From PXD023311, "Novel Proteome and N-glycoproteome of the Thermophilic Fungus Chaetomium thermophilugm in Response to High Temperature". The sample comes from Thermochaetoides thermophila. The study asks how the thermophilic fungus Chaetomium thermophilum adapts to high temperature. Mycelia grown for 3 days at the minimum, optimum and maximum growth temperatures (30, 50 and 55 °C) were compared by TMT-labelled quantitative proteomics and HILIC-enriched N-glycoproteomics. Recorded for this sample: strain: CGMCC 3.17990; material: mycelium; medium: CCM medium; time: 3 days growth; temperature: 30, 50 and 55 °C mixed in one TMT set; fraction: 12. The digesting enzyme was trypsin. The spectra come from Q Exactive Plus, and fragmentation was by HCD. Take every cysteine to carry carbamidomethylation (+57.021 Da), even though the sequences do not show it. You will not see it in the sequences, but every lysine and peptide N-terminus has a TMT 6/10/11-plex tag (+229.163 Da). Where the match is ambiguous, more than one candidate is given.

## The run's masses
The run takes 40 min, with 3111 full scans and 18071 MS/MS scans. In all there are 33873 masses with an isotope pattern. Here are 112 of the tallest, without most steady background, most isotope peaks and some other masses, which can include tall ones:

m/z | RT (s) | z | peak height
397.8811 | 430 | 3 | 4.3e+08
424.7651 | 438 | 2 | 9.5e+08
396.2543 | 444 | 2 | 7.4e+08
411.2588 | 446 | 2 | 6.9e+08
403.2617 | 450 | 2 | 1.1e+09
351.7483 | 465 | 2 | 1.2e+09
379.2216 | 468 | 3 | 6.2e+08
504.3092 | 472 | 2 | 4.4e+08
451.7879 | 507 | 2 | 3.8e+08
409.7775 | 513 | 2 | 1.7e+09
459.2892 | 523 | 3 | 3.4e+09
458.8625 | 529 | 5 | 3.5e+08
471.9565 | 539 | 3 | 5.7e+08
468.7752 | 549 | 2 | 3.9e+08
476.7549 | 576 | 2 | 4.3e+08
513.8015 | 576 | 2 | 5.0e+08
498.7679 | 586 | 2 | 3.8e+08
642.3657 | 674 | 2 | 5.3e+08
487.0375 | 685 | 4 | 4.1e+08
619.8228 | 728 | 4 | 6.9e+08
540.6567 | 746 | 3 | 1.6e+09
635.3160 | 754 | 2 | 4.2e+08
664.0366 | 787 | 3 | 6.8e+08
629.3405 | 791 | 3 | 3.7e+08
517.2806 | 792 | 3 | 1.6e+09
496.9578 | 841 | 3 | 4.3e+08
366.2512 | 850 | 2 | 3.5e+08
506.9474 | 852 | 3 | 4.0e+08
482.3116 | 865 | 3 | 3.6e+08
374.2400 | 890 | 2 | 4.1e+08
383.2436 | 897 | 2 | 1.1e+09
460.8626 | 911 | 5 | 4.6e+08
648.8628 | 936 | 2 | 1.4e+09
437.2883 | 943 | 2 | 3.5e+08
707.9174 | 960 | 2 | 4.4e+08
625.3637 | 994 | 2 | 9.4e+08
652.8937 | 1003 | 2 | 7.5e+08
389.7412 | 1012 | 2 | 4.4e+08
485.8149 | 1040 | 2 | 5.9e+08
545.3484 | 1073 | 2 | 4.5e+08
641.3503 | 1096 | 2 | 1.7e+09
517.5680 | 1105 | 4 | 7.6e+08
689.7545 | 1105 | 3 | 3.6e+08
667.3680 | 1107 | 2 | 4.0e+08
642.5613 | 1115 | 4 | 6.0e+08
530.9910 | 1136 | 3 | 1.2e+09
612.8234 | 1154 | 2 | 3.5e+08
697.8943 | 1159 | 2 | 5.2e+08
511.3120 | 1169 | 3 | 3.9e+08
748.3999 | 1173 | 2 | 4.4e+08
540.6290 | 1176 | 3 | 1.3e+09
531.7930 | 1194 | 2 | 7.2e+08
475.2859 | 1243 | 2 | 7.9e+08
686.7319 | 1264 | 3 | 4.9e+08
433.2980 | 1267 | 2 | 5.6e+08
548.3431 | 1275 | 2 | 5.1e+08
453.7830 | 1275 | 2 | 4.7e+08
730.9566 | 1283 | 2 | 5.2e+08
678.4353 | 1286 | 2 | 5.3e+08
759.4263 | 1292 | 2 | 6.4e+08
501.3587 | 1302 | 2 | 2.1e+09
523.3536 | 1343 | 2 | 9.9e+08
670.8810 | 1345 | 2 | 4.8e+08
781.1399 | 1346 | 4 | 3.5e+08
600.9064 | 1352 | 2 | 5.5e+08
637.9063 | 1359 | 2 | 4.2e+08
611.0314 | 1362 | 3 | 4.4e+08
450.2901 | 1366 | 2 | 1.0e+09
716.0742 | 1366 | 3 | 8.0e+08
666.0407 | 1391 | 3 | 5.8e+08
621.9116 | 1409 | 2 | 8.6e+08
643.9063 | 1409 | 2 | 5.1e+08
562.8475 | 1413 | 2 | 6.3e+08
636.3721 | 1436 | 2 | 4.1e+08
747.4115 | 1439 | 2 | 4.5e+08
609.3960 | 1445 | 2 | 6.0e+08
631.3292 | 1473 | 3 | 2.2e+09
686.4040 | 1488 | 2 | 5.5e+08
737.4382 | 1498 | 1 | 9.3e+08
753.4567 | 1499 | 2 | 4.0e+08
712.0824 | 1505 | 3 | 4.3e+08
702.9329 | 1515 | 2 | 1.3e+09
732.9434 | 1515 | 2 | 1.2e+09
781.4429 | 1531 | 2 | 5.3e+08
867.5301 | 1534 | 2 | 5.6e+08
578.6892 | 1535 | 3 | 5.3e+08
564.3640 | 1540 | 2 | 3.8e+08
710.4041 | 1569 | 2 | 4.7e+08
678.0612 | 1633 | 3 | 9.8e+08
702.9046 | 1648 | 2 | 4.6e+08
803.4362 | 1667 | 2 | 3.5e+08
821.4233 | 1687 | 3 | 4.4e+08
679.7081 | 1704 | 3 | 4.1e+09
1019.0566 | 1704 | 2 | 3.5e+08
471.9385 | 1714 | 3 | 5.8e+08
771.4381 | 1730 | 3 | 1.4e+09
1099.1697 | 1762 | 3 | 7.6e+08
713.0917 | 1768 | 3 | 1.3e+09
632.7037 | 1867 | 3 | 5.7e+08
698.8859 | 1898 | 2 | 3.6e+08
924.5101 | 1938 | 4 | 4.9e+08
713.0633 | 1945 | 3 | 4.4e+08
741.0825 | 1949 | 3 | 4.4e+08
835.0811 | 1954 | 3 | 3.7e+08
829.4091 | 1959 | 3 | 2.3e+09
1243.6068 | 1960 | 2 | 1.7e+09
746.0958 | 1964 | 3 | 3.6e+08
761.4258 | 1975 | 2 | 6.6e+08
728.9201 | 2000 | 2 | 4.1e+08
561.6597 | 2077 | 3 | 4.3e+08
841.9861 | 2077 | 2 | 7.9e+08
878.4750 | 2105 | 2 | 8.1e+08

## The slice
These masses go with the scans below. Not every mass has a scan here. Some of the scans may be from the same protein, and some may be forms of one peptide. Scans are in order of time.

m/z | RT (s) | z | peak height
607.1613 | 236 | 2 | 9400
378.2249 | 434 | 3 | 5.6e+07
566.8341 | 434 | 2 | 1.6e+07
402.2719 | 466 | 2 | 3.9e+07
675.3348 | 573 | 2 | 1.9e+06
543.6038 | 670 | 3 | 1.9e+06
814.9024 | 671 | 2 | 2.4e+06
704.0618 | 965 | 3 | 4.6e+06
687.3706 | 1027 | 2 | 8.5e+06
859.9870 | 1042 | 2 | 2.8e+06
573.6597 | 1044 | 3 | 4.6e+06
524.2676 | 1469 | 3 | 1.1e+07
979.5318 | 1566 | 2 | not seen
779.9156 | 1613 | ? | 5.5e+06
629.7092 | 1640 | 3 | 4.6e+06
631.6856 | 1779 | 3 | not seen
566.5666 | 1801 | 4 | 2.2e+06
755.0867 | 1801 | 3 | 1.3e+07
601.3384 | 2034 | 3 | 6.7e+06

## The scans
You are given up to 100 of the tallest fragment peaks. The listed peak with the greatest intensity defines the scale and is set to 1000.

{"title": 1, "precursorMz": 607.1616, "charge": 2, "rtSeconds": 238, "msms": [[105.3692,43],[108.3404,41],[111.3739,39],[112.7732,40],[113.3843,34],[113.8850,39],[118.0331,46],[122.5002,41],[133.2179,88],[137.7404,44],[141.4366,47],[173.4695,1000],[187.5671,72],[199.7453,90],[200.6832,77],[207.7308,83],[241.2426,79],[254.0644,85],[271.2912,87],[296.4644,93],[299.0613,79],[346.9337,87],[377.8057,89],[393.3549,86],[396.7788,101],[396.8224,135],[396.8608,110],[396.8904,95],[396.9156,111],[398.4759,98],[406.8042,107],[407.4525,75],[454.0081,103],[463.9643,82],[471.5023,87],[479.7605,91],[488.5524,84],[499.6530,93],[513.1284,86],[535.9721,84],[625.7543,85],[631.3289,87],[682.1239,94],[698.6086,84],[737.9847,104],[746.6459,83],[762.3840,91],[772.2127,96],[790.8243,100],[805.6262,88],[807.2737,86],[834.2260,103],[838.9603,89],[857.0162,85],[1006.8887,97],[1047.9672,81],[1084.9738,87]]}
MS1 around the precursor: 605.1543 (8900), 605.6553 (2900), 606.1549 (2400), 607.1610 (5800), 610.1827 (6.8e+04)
Putative IDs: unassigned

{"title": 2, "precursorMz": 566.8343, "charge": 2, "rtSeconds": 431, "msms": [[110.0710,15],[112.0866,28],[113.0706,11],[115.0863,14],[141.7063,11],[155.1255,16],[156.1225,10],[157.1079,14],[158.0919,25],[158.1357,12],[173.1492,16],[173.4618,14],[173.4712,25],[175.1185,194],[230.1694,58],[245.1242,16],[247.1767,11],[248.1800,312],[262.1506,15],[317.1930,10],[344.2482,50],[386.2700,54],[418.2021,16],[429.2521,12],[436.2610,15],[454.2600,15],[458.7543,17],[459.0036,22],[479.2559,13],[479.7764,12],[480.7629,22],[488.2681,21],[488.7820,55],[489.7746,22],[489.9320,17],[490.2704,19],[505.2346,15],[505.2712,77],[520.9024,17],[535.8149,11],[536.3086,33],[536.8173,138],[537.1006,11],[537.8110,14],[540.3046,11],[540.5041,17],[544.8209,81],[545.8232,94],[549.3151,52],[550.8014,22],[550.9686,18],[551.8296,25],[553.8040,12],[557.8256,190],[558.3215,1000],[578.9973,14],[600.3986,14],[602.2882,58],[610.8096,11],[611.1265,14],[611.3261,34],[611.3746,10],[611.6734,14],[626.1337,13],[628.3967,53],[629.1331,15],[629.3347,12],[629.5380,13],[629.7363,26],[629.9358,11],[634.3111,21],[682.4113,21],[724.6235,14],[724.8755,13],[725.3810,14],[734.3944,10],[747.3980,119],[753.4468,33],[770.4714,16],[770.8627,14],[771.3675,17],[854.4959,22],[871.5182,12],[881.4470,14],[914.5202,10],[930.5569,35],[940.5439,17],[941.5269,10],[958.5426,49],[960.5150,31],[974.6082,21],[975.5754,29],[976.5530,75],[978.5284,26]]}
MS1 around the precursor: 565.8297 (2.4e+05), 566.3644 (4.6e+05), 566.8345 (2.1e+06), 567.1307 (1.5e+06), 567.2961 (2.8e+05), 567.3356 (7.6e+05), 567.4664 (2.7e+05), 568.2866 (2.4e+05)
Putative IDs: {"RLEAATSR": "98%"}
From: Adenylyl cyclase-associated protein (CTHT_0034130, G0S645, Chaetomium thermophilum)
Fragment matches: {"precursor-NH3^2": 558.3215, "y1": 175.1185, "precursor-H2O^2": 557.8256, "y7": 747.3980, "y5": 505.2712, "tag ion": 230.1694, "b1": 386.2700, "b3": 628.3967, "b7": 958.5426, "a7": 930.5569, "b5-NH3": 753.4468, "immonium R-NH3": 112.0866, "y1-NH3": 158.0919, "b6-NH3": 854.4959, "y6": 634.3111, "b4-NH3": 682.4113, "b7-H2O": 940.5439, "y2-NH3": 245.1242, "b5": 770.4714, "y2": 262.1506, "b6^2": 436.2610, "y1-H2O": 157.1079, "a3": 600.3986, "b6": 871.5182, "b7^2": 479.7764, "b7-NH3": 941.5269, "b3-NH3": 611.3746}

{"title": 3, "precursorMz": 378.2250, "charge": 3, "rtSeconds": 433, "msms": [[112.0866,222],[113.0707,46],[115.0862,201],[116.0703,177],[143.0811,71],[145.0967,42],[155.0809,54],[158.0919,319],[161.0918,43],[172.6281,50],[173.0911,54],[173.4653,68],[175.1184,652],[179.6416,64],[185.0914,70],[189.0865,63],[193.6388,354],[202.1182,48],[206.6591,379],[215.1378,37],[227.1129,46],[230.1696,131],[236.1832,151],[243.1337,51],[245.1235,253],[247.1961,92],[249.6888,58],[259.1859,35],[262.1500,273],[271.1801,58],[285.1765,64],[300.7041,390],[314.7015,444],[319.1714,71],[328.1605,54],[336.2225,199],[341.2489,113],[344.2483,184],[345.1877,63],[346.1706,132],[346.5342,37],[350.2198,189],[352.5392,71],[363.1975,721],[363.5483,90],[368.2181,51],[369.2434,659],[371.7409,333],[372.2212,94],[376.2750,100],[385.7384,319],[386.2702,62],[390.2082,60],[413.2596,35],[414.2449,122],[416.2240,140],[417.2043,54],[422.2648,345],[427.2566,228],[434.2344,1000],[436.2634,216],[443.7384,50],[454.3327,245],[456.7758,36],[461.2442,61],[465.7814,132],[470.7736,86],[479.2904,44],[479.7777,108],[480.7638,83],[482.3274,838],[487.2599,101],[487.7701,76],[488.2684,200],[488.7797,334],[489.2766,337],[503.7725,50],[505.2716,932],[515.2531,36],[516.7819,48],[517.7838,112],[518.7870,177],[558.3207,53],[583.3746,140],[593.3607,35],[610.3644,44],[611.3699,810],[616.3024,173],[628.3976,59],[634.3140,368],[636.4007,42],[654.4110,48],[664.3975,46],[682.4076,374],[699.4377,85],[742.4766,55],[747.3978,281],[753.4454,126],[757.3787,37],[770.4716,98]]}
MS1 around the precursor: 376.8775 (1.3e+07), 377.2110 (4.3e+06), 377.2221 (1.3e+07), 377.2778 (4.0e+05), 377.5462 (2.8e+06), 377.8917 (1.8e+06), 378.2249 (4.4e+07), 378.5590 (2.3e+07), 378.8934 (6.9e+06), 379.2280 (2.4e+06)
The same neutral mass as scan 2, in a different charge state and at about the same time. Shared peaks include scan 2's b5, b6^2, b7^2, y1, y2, y5, y6 and y7.
Putative IDs: {"RLEAATSR": "99%"}
From: Adenylyl cyclase-associated protein (CTHT_0034130, G0S645, Chaetomium thermophilum)
Fragment matches: {"y4": 434.2344, "y5": 505.2716, "b2-NH3": 482.3274, "b3-NH3": 611.3699, "y3": 363.1975, "y1": 175.1184, "b3^2": 314.7015, "b4-NH3": 682.4076, "y6": 634.3140, "b1^2": 193.6388, "y1-NH3": 158.0919, "b5^2": 385.7384, "y7": 747.3978, "y2": 262.1500, "y2-NH3": 245.1235, "b6-H2O^2": 427.2566, "immonium R-NH3": 112.0866, "b6^2": 436.2634, "internal-AA-CO": 115.0862, "b4^2": 350.2198, "y6-H2O": 616.3024, "y4-H2O": 416.2240, "y3-NH3": 346.1706, "tag ion": 230.1696, "b5-NH3": 753.4454, "b7^2": 479.7777, "y5-H2O": 487.2599, "b5": 770.4716, "precursor-H2O^3": 372.2212, "b7-H2O^2": 470.7736, "b4": 699.4377, "internal-AA": 143.0811, "internal-TS": 189.0865, "y3-H2O": 345.1877, "b1": 386.2702, "b3": 628.3976, "a5": 742.4766, "internal-AT-H2O": 155.0809, "y4-NH3": 417.2043, "internal-AT": 173.0911, "internal-LE": 243.1337, "internal-TS-CO": 161.0918, "internal-AT-CO": 145.0967, "internal-LE-CO": 215.1378}

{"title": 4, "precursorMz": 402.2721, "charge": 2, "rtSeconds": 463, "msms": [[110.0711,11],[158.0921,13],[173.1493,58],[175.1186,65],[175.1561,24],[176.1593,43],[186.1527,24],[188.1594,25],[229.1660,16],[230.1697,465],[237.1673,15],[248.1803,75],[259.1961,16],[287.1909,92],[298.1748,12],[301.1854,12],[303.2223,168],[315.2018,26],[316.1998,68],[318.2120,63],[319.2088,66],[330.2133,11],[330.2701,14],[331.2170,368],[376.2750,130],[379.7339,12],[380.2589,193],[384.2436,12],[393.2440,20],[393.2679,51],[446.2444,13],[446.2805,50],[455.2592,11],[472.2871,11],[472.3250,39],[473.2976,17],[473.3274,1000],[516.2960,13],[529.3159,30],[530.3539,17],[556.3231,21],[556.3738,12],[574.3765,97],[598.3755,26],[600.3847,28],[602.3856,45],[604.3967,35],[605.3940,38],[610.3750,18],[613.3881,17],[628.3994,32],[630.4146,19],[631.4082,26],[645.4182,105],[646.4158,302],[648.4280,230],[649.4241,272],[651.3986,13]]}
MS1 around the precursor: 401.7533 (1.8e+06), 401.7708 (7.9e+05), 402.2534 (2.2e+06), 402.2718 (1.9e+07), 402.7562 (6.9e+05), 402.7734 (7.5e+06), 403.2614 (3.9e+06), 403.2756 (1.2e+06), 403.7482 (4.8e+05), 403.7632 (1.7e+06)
Putative IDs: unassigned

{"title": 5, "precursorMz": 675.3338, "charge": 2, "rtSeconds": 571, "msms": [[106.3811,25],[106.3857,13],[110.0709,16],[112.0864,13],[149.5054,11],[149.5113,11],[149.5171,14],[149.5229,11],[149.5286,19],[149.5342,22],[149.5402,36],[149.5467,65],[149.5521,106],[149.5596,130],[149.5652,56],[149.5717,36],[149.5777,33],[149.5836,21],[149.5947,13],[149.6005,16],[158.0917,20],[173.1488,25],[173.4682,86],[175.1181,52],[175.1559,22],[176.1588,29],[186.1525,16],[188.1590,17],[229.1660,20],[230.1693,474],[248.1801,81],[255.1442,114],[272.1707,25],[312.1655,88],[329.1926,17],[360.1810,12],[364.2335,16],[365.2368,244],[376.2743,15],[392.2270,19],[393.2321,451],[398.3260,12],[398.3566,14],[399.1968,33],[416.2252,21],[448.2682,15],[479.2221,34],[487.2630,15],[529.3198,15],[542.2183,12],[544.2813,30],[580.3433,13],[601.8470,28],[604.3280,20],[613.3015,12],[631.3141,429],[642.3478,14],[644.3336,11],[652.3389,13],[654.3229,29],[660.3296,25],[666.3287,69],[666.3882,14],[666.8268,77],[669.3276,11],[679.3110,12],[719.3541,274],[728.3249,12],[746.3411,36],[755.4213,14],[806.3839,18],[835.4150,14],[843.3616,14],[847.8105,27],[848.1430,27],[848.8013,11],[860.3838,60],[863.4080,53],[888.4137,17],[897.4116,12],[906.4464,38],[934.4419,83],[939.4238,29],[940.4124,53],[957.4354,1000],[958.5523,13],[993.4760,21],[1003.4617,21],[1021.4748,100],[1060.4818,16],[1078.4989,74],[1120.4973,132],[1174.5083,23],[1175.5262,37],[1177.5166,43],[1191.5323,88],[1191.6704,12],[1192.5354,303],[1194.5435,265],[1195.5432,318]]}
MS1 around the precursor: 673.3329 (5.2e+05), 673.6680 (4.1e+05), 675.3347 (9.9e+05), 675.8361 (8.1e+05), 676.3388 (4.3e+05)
Putative IDs: {"YPNDSGASGPR": "99%"}
From: Putative cell fusion protein (CTHT_0014600, G0S1S1, Chaetomium thermophilum)
Fragment matches: {"y10": 957.4354, "tag ion": 230.1693, "b1": 393.2321, "y7": 631.3141, "b4": 719.3541, "a1": 365.2368, "y2-NH3": 255.1442, "b8": 1021.4748, "y3-NH3": 312.1655, "b7": 934.4419, "precursor-NH3^2": 666.8268, "b9": 1078.4989, "precursor-H2O^2": 666.3287, "y9": 860.3838, "y10-NH3": 940.4124, "b6": 863.4080, "y1": 175.1181, "a7": 906.4464, "y8": 746.3411, "y10^2": 479.2221, "y4-NH3": 399.1968, "y6": 544.2813, "y10-H2O": 939.4238, "y2": 272.1707, "b8-H2O": 1003.4617, "a8": 993.4760, "y4": 416.2252, "y1-NH3": 158.0917, "b3": 604.3280, "b5": 806.3839, "y3": 329.1926, "b9-H2O": 1060.4818, "y5": 487.2630, "y9-NH3": 843.3616, "a6": 835.4150, "immonium R-NH3": 112.0864, "y8-H2O": 728.3249, "y7-H2O": 613.3015, "internal-PNDSGA": 542.2183}

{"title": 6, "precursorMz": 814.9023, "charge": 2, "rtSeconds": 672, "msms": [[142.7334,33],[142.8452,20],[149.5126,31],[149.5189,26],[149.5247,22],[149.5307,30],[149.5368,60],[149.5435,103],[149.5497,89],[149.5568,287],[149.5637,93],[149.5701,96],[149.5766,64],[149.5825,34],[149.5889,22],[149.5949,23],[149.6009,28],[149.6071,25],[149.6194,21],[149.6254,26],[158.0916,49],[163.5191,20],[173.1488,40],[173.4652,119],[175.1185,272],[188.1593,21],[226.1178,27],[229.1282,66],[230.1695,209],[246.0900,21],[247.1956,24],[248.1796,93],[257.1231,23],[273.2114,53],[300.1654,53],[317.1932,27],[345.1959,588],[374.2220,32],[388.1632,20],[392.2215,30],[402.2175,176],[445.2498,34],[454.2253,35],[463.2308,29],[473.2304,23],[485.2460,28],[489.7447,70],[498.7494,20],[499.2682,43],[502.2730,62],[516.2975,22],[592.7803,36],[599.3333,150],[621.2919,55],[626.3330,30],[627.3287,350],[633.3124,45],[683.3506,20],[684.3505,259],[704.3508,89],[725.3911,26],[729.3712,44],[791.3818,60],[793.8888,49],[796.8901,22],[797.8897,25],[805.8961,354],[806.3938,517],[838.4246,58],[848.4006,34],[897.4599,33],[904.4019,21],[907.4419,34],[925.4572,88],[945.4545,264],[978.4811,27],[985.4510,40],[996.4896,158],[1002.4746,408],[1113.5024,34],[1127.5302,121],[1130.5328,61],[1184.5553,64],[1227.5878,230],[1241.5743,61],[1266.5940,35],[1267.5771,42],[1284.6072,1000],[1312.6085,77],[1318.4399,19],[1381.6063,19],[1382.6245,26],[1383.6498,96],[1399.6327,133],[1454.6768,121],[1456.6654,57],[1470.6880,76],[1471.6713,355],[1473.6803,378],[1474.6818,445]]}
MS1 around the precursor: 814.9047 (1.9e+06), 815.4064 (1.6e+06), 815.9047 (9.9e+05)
Putative IDs: {"DGPQGPGSAMGGAAAR": "99%"}
From: Putative cell fusion protein (CTHT_0014600, G0S1S1, Chaetomium thermophilum)
Fragment matches: {"y15": 1284.6072, "b1": 345.1959, "precursor-NH3^2": 806.3938, "y12": 1002.4746, "precursor-H2O^2": 805.8961, "b4": 627.3287, "y1": 175.1185, "y11": 945.4545, "b5": 684.3505, "y14": 1227.5878, "tag ion": 230.1695, "b2": 402.2175, "b9": 996.4896, "a4": 599.3333, "b10": 1127.5302, "b15": 1454.6768, "b14": 1383.6498, "y8": 704.3508, "b8": 925.4572, "b13": 1312.6085, "y2-NH3": 229.1282, "b11": 1184.5553, "y6": 502.2730, "b12": 1241.5743, "y13": 1130.5328, "y9": 791.3818, "b7": 838.4246, "y3-NH3": 300.1654, "y1-NH3": 158.0916, "y7": 633.3124, "b3": 499.2682, "y15-NH3": 1267.5771, "y12-NH3": 985.4510, "y15-H2O": 1266.5940, "y10": 848.4006, "y5": 445.2498, "b8-H2O": 907.4419, "y13-NH3": 1113.5024, "a8": 897.4599, "a2": 374.2220, "y6-NH3": 485.2460, "y3": 317.1932, "b9-H2O": 978.4811, "internal-PQ": 226.1178, "y11^2": 473.2304, "internal-GGAA": 257.1231, "internal-MGG": 246.0900}

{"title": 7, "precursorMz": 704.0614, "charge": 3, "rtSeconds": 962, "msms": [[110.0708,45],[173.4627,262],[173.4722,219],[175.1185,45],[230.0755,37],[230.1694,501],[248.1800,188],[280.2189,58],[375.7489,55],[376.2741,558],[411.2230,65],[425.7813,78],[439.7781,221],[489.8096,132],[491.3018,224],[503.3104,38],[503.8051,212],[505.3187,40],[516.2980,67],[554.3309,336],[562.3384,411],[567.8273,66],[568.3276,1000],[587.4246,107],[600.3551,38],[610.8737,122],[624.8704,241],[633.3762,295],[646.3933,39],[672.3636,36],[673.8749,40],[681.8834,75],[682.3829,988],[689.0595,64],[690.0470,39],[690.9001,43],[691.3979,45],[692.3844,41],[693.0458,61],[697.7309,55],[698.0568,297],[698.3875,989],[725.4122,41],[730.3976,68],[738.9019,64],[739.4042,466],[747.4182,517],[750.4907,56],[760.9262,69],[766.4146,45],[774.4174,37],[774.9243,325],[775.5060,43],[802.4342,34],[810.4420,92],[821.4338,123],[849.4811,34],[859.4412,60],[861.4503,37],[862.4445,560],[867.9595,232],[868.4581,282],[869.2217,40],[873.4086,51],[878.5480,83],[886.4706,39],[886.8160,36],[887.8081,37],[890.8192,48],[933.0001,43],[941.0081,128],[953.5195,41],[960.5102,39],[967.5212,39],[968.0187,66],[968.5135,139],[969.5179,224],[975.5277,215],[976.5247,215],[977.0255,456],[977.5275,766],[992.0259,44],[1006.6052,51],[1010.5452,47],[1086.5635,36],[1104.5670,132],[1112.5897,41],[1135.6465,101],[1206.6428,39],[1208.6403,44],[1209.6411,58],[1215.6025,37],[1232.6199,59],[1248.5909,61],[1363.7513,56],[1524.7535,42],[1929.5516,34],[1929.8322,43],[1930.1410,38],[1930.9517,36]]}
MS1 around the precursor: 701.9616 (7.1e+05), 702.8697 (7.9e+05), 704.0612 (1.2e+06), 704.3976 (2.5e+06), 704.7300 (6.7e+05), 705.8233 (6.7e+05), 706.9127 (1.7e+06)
Putative IDs: {"KYQQEIDNAADK": "99%"}
From: Putative cell fusion protein (CTHT_0014600, G0S1S1, Chaetomium thermophilum)
Fragment matches: {"b5^2": 568.3276, "precursor-NH3^3": 698.3875, "b7^2": 682.3829, "y6": 862.4445, "y1": 376.2741, "y5": 747.4182, "tag ion": 230.1694, "b8^2": 739.4042, "y3": 562.3384, "b9^2": 774.9243, "precursor-H2O^3": 698.0568, "y4": 633.3762, "b11^2 iso1": 868.4581, "b6^2": 624.8704, "b11^2": 867.9595, "y2": 491.3018, "b3^2": 439.7781, "y7 iso1": 976.5247, "y7": 975.5277, "b4^2": 503.8051, "y8": 1104.5670, "b1": 587.4246, "b5": 1135.6465, "b10^2": 810.4420, "b3": 878.5480, "y5-NH3": 730.3976, "b11-NH3^2": 859.4412, "y9": 1232.6199, "b7": 1363.7513, "b2": 750.4907, "b2^2": 375.7489, "b4": 1006.6052, "b9-NH3^2": 766.4146, "b7-NH3^2": 673.8749, "internal-DN": 230.0755, "y9-NH3": 1215.6025, "y8-H2O": 1086.5635}

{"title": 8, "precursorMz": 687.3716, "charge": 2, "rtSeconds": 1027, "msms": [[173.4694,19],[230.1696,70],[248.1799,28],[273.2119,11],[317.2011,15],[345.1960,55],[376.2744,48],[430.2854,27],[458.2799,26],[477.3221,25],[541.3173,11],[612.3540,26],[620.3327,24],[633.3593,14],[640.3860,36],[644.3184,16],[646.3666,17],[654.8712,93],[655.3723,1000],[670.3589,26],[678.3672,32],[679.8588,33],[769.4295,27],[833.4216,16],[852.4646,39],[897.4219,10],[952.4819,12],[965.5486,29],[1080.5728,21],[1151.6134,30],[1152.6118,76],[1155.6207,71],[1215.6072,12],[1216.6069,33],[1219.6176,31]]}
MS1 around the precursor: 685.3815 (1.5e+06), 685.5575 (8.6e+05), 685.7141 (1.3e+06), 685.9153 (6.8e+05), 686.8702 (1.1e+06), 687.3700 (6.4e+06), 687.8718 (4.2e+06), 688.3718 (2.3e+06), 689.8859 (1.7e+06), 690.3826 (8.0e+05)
Putative IDs: {"DLM(ox)EYTK": "90%"}
From: Adenylyl cyclase-associated protein (CTHT_0034130, G0S645, Chaetomium thermophilum)
Fragment matches: {"precursor-CH4SO^2": 655.3723, "tag ion": 230.1696, "b1": 345.1960, "y1": 376.2744, "y5-CH4SO": 852.4646, "y3": 640.3860, "precursor-H2O^2": 678.3672, "y6-CH4SO": 965.5486, "a2": 430.2854, "y4": 769.4295, "b2": 458.2799, "b4-CH4SO": 670.3589, "y2": 477.3221, "b5-CH4SO": 833.4216, "a1": 317.2011, "b3-CH4SO": 541.3173, "b5": 897.4219}

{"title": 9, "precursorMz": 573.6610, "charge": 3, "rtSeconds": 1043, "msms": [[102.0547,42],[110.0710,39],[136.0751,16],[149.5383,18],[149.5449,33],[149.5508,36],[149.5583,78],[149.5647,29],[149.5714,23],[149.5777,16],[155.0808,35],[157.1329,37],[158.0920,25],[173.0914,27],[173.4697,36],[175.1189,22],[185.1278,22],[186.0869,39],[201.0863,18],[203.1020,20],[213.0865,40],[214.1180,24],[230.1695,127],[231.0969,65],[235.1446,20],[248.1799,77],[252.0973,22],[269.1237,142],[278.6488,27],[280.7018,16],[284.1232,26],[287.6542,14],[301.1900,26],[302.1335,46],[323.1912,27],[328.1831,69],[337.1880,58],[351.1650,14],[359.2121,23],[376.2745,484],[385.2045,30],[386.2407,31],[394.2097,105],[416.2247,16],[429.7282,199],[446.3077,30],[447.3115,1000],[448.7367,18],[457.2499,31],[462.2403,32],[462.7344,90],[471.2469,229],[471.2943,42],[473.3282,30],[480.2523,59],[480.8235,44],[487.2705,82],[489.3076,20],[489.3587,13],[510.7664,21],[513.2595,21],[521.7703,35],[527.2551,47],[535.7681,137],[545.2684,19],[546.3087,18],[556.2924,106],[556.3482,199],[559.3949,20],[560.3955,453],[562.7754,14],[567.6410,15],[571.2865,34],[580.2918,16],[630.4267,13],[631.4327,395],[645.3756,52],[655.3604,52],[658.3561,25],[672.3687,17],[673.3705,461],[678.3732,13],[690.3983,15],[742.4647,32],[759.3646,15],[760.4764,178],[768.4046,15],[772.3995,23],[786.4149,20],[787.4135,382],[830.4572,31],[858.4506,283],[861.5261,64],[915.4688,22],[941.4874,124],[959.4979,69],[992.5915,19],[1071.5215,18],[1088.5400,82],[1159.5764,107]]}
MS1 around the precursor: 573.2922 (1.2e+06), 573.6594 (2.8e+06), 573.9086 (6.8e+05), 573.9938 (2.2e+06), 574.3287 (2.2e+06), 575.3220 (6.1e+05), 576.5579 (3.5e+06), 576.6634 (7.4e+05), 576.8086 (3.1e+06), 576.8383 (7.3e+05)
Putative IDs: {"EQSVNATEALAK": "99%"}
From: Putative cell fusion protein (CTHT_0014600, G0S1S1, Chaetomium thermophilum)
Fragment matches: {"y2": 447.3115, "y1": 376.2745, "b4": 673.3705, "y3": 560.3955, "y4": 631.4327, "b5": 787.4135, "b6": 858.4506, "y5": 760.4764, "tag ion": 230.1695, "b7-H2O": 941.4874, "b9": 1159.5764, "b3-H2O": 556.2924, "b2": 487.2705, "b8": 1088.5400, "b7": 959.4979, "internal-TE": 231.0969, "y6": 861.5261, "a4": 645.3756, "b4-H2O": 655.3604, "internal-ATE": 302.1335, "immonium E": 102.0547, "internal-TE-H2O": 213.0865, "internal-NA": 186.0869, "internal-AL-CO": 157.1329, "internal-AT-H2O": 155.0808, "y5-H2O": 742.4647, "a6": 830.4572, "internal-EALA": 385.2045, "internal-AT": 173.0914, "internal-ATE-H2O": 284.1232, "internal-NA-CO": 158.0920, "internal-VN": 214.1180, "b1": 359.2121, "internal-AL": 185.1278, "internal-TE-CO": 203.1020, "internal-EA": 201.0863, "a3": 546.3087, "b8-NH3": 1071.5215, "y11-NH3^2": 672.3687, "y3^2": 280.7018}

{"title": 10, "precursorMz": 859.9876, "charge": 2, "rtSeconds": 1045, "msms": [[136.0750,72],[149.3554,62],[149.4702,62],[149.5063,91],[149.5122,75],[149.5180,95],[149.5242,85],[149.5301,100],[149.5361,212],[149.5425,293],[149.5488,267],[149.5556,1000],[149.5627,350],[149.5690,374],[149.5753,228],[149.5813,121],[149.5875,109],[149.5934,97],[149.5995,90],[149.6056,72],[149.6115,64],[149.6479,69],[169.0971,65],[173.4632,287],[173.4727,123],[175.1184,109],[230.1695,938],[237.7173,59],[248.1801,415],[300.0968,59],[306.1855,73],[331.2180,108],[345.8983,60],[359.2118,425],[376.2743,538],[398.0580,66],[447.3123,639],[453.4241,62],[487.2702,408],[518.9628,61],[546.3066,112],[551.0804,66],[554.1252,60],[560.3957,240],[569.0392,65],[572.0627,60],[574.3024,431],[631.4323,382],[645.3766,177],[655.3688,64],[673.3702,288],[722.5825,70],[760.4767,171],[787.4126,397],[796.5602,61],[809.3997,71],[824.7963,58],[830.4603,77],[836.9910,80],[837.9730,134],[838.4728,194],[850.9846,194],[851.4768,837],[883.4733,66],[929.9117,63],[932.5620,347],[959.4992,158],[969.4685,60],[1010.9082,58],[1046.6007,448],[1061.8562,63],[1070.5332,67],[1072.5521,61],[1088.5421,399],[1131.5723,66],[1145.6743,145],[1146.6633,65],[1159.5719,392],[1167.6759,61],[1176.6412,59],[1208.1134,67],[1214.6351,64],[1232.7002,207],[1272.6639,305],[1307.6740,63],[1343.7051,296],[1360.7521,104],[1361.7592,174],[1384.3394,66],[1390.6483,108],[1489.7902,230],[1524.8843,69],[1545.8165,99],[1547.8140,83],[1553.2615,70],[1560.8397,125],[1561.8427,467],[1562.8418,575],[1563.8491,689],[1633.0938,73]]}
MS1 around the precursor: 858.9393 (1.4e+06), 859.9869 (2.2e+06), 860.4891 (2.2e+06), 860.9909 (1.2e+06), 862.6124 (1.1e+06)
The same neutral mass as scan 9, in a different charge state and at about the same time. Shared peaks include scan 9's b7, b8, b9, y1, y2, y3, y4 and y5.
Putative IDs: {"EQSVNATEALAK": "99%"}
From: Putative cell fusion protein (CTHT_0014600, G0S1S1, Chaetomium thermophilum)
Fragment matches: {"tag ion": 230.1695, "precursor-NH3^2": 851.4768, "y2": 447.3123, "y1": 376.2743, "y8": 1046.6007, "b3": 574.3024, "b1": 359.2118, "b2": 487.2702, "b8": 1088.5421, "b5": 787.4126, "b9": 1159.5719, "y4": 631.4323, "y7": 932.5620, "b10": 1272.6639, "b11": 1343.7051, "b4": 673.3702, "y3": 560.3957, "y10": 1232.7002, "precursor-H2O^2": 850.9846, "a4": 645.3766, "y5": 760.4767, "b7": 959.4992, "y9": 1145.6743, "a3": 546.3066, "a1": 331.2180, "y11": 1360.7521, "b8-H2O": 1070.5332}

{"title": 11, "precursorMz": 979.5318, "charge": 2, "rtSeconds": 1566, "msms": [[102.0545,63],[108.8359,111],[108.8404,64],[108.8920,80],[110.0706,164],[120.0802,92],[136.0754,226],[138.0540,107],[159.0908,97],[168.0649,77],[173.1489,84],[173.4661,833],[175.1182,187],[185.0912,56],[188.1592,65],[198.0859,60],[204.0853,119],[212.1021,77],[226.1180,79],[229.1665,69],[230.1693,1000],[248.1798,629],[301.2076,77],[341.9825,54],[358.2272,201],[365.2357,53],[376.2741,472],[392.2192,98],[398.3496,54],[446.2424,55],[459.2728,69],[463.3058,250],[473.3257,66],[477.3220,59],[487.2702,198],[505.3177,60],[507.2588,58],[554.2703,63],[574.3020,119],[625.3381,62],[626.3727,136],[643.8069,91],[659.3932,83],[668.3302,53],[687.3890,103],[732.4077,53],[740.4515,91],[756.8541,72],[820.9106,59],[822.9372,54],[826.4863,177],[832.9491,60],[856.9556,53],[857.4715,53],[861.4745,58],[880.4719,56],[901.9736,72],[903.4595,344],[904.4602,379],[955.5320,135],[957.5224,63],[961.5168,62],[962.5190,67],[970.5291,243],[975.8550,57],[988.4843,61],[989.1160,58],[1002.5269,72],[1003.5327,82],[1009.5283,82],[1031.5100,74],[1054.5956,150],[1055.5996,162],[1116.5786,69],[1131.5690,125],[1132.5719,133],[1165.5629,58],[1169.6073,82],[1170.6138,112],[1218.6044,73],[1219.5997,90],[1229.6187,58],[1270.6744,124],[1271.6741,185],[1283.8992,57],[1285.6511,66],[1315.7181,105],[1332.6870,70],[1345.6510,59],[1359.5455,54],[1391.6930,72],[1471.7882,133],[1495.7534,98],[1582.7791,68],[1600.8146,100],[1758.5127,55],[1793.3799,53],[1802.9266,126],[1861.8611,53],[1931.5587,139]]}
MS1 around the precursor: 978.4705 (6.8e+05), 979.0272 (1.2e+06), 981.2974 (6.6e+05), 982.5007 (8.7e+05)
Putative IDs: {"QESLTDVESLYSK at M+1": "99%"}
From: Putative cell fusion protein (CTHT_0014600, G0S1S1, Chaetomium thermophilum)
Fragment matches: {"tag ion": 230.1693, "y1": 376.2741, "b6 iso1": 904.4602, "b6": 903.4595, "y2": 463.3058, "immonium Y": 136.0754, "b1": 358.2272, "b2": 487.2702, "y9 iso1": 1271.6741, "y5": 826.4863, "y7 iso1": 1055.5996, "y7": 1054.5956, "y3": 626.3727, "y6": 955.5320, "b8 iso1": 1132.5719, "b8": 1131.5690, "y9": 1270.6744, "b3": 574.3020, "b4": 687.3890, "b9 iso1": 1219.5997, "a4": 659.3932, "b7 iso1": 1003.5327, "b9": 1218.6044, "b7": 1002.5269, "a2": 459.2728, "immonium E": 102.0545}

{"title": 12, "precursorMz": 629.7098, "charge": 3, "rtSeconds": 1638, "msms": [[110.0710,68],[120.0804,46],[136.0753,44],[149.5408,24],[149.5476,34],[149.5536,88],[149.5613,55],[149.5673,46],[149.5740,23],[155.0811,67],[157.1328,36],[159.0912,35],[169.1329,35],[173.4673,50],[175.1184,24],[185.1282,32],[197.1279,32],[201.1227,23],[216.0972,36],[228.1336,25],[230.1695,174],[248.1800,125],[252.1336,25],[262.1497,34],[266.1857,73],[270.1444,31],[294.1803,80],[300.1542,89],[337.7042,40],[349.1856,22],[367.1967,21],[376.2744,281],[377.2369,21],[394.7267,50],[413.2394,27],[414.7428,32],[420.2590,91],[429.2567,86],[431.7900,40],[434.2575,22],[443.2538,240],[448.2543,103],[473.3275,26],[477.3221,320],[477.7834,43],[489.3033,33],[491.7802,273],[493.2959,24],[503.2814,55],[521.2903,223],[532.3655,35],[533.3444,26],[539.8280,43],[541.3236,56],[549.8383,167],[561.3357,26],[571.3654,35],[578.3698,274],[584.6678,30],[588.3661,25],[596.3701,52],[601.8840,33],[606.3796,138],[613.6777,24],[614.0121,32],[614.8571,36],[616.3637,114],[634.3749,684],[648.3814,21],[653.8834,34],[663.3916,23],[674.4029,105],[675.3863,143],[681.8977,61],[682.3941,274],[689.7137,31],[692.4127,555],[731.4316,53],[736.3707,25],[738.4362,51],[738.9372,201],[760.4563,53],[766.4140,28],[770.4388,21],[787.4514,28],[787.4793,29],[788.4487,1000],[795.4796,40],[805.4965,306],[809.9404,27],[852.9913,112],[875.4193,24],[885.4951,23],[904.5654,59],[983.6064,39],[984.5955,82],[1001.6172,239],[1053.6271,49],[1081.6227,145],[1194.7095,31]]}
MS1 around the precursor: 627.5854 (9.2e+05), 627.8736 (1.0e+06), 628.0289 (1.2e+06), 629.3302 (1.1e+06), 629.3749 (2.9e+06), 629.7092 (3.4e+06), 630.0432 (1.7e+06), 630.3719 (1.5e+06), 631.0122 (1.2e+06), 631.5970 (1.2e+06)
Putative IDs: {"FGSLPGPPVINTTK at M+1": "99%"}
From: Putative Ap-1-like transcription factor (CTHT_0041340, G0SA83, Chaetomium thermophilum)
Fragment matches: {"b6": 788.4487, "b4": 634.3749, "y4": 692.4127, "y2": 477.3221, "y5": 805.4965, "y1": 376.2744, "y3": 578.3698, "y7": 1001.6172, "b3": 521.2903, "tag ion": 230.1695, "y8^2": 549.8383, "b9": 1081.6227, "y4-NH3": 675.3863, "a4": 606.3796, "b4-H2O": 616.3637, "y4-H2O": 674.4029, "internal-PGPPV": 448.2543, "y7-NH3": 984.5955, "internal-PPV": 294.1803, "internal-PG": 155.0811, "y6": 904.5654, "y8-NH3^2": 541.3236, "b3-H2O": 503.2814, "a6": 760.4563, "b5": 731.4316, "a9": 1053.6271, "immonium F": 120.0804, "y4-H2O^2": 337.7042, "y7-H2O": 983.6064, "internal-NT": 216.0972, "internal-PV-CO": 169.1329, "internal-PV": 197.1279, "b10": 1194.7095, "y5-H2O": 787.4793, "internal-PGPPVI": 561.3357, "internal-PGP": 252.1336, "internal-IN": 228.1336, "a3": 493.2959, "internal-SL": 201.1227, "b7": 885.4951, "b2": 434.2575, "internal-PGPP": 349.1856, "b1": 377.2369, "b6-H2O": 770.4388}

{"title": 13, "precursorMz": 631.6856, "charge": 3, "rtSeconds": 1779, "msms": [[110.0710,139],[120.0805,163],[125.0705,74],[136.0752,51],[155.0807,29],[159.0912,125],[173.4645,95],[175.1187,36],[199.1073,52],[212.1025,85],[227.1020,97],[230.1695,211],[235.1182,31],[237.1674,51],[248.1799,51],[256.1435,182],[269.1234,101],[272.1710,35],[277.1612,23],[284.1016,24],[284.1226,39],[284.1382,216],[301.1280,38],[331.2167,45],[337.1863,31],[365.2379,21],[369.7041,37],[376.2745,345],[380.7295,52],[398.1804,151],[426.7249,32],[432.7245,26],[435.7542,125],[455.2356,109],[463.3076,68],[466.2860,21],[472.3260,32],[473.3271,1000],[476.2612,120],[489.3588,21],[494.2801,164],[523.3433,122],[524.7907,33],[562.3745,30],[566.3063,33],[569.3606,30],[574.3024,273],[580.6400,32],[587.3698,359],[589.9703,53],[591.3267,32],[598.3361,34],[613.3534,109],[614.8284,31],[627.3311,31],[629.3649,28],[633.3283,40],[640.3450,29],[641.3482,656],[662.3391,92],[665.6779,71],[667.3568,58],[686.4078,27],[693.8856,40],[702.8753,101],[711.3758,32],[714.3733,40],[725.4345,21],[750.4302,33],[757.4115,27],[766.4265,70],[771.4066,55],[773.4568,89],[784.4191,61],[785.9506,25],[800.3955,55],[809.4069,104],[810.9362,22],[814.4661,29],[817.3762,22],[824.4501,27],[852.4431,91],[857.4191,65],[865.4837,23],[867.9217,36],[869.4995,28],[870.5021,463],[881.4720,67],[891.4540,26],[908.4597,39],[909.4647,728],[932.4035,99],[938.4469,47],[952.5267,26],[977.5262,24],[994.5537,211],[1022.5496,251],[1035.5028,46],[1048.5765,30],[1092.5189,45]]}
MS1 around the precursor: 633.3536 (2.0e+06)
Putative IDs: {"TYFPNGIPWNPK at M+1": "99%"}
From: Adenylyl cyclase-associated protein (CTHT_0034130, G0S645, Chaetomium thermophilum)
Fragment matches: {"y2": 473.3271, "b6": 909.4647, "b3": 641.3482, "y5": 870.5021, "y3": 587.3698, "y1": 376.2745, "b7": 1022.5496, "internal-PW": 284.1382, "tag ion": 230.1695, "a7": 994.5537, "internal-PW-CO": 256.1435, "b2": 494.2801, "immonium F": 120.0805, "internal-PWN": 398.1804, "y5^2": 435.7542, "immonium W": 159.0912, "a3": 613.3534, "internal-PNG": 269.1234, "b5": 852.4431, "internal-PN": 212.1025, "a6": 881.4720, "immonium Y": 136.0752, "y2^2": 237.1674, "b1": 331.2167, "internal-WN": 301.1280, "y3-H2O": 569.3606, "a5": 824.4501, "b6-H2O": 891.4540, "a2": 466.2860}

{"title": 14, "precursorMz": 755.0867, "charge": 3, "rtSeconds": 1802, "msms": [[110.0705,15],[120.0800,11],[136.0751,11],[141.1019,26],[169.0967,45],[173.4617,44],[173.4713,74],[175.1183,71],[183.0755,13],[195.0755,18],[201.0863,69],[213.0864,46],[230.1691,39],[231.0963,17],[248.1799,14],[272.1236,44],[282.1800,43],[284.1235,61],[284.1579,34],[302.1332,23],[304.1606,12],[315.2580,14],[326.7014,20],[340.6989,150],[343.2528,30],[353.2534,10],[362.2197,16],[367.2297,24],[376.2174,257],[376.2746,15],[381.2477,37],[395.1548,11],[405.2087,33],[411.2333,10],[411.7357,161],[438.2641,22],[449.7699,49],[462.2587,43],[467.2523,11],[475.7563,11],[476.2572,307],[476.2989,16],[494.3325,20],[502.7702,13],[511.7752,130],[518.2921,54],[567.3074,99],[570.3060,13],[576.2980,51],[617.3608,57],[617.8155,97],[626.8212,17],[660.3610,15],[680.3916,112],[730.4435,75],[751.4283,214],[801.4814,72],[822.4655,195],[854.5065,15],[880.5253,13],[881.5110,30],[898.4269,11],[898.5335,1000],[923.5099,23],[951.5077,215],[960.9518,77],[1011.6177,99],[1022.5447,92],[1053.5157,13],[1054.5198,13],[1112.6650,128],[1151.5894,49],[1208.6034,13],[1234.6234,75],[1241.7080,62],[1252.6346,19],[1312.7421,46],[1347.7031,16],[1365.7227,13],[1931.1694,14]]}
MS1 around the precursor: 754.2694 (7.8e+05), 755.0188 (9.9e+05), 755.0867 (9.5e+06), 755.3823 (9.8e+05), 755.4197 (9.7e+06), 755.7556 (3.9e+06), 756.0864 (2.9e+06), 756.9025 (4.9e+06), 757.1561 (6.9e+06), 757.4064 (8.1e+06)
Putative IDs: {"HAELAAEAETLPALVLTER": "99%"}
From: Sulfate adenylyltransferase (MET3, G0S120, Chaetomium thermophilum)
Fragment matches: {"y8": 898.5335, "b7^2": 476.2572, "b5^2": 376.2174, "b7": 951.5077, "b5": 751.4283, "b6": 822.4655, "b6^2": 411.7357, "b4^2": 340.6989, "b8^2": 511.7752, "y10": 1112.6650, "b4": 680.3916, "y9": 1011.6177, "b3": 567.3074, "b10-H2O^2": 617.8155, "b8": 1022.5447, "b10-H2O": 1234.6234, "y6": 730.4435, "y7": 801.4814, "y1": 175.1183, "internal-AE": 201.0863, "y11": 1241.7080, "internal-AET-H2O": 284.1235, "y5": 617.3608, "y4": 518.2921, "b9^2": 576.2980, "y8^2": 449.7699, "b9": 1151.5894, "internal-ET-H2O": 213.0864, "y12": 1312.7421, "internal-PA": 169.0967, "internal-AAE": 272.1236, "internal-LPA": 282.1800, "tag ion": 230.1691, "internal-PALV": 381.2477, "b3^2": 284.1579, "y3": 405.2087, "y8-NH3": 881.5110, "internal-PA-CO": 141.1019, "b1": 367.2297, "a7": 923.5099, "internal-AET": 302.1332, "b2": 438.2641, "internal-PALVL": 494.3325, "b10": 1252.6346, "b10^2": 626.8212, "internal-ET": 231.0963, "b11-H2O": 1347.7031, "immonium H": 110.0705, "b8-H2O^2": 502.7702, "b11": 1365.7227, "y8-H2O": 880.5253, "internal-AE-H2O": 183.0755, "y2": 304.1606, "b7-H2O^2": 467.2523}

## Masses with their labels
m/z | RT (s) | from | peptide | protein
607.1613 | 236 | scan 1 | not assigned | -
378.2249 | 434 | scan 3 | RLEAATSR | Adenylyl cyclase-associated protein (G0S645)
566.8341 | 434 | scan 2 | RLEAATSR | Adenylyl cyclase-associated protein (G0S645)
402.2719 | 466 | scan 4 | not assigned | -
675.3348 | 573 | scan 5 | YPNDSGASGPR | Putative cell fusion protein (G0S1S1)
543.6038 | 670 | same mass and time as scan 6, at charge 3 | DGPQGPGSAMGGAAAR | Putative cell fusion protein (G0S1S1)
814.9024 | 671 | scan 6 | DGPQGPGSAMGGAAAR | Putative cell fusion protein (G0S1S1)
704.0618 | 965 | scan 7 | KYQQEIDNAADK | Putative cell fusion protein (G0S1S1)
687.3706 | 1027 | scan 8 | DLM(ox)EYTK | Adenylyl cyclase-associated protein (G0S645)
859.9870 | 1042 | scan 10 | EQSVNATEALAK | Putative cell fusion protein (G0S1S1)
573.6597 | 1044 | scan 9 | EQSVNATEALAK | Putative cell fusion protein (G0S1S1)
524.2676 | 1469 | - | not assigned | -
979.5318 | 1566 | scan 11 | QESLTDVESLYSK at M+1 | Putative cell fusion protein (G0S1S1)
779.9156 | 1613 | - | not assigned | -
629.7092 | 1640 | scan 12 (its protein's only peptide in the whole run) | FGSLPGPPVINTTK at M+1 | Putative Ap-1-like transcription factor (G0SA83) (rests on one peptide)
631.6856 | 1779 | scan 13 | TYFPNGIPWNPK at M+1 | Adenylyl cyclase-associated protein (G0S645)
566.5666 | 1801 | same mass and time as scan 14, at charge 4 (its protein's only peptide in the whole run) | HAELAAEAETLPALVLTER | MET3 (rests on one peptide)
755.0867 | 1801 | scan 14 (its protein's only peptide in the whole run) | HAELAAEAETLPALVLTER | MET3 (rests on one peptide)
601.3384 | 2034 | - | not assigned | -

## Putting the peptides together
- Scans 2, 3, 8 and 13: 3 peptides of Adenylyl cyclase-associated protein (CTHT_0034130, G0S645, Chaetomium thermophilum). These scans cover residues 16-23 and 235-253 of its 540 residues.
- Scans 5, 6, 7, 9, 10 and 11: 5 peptides of Putative cell fusion protein (CTHT_0014600, G0S1S1, Chaetomium thermophilum). These scans cover residues 19-34, 447-457, 894-905, 1050-1061 and 1400-1412 of its 1512 residues.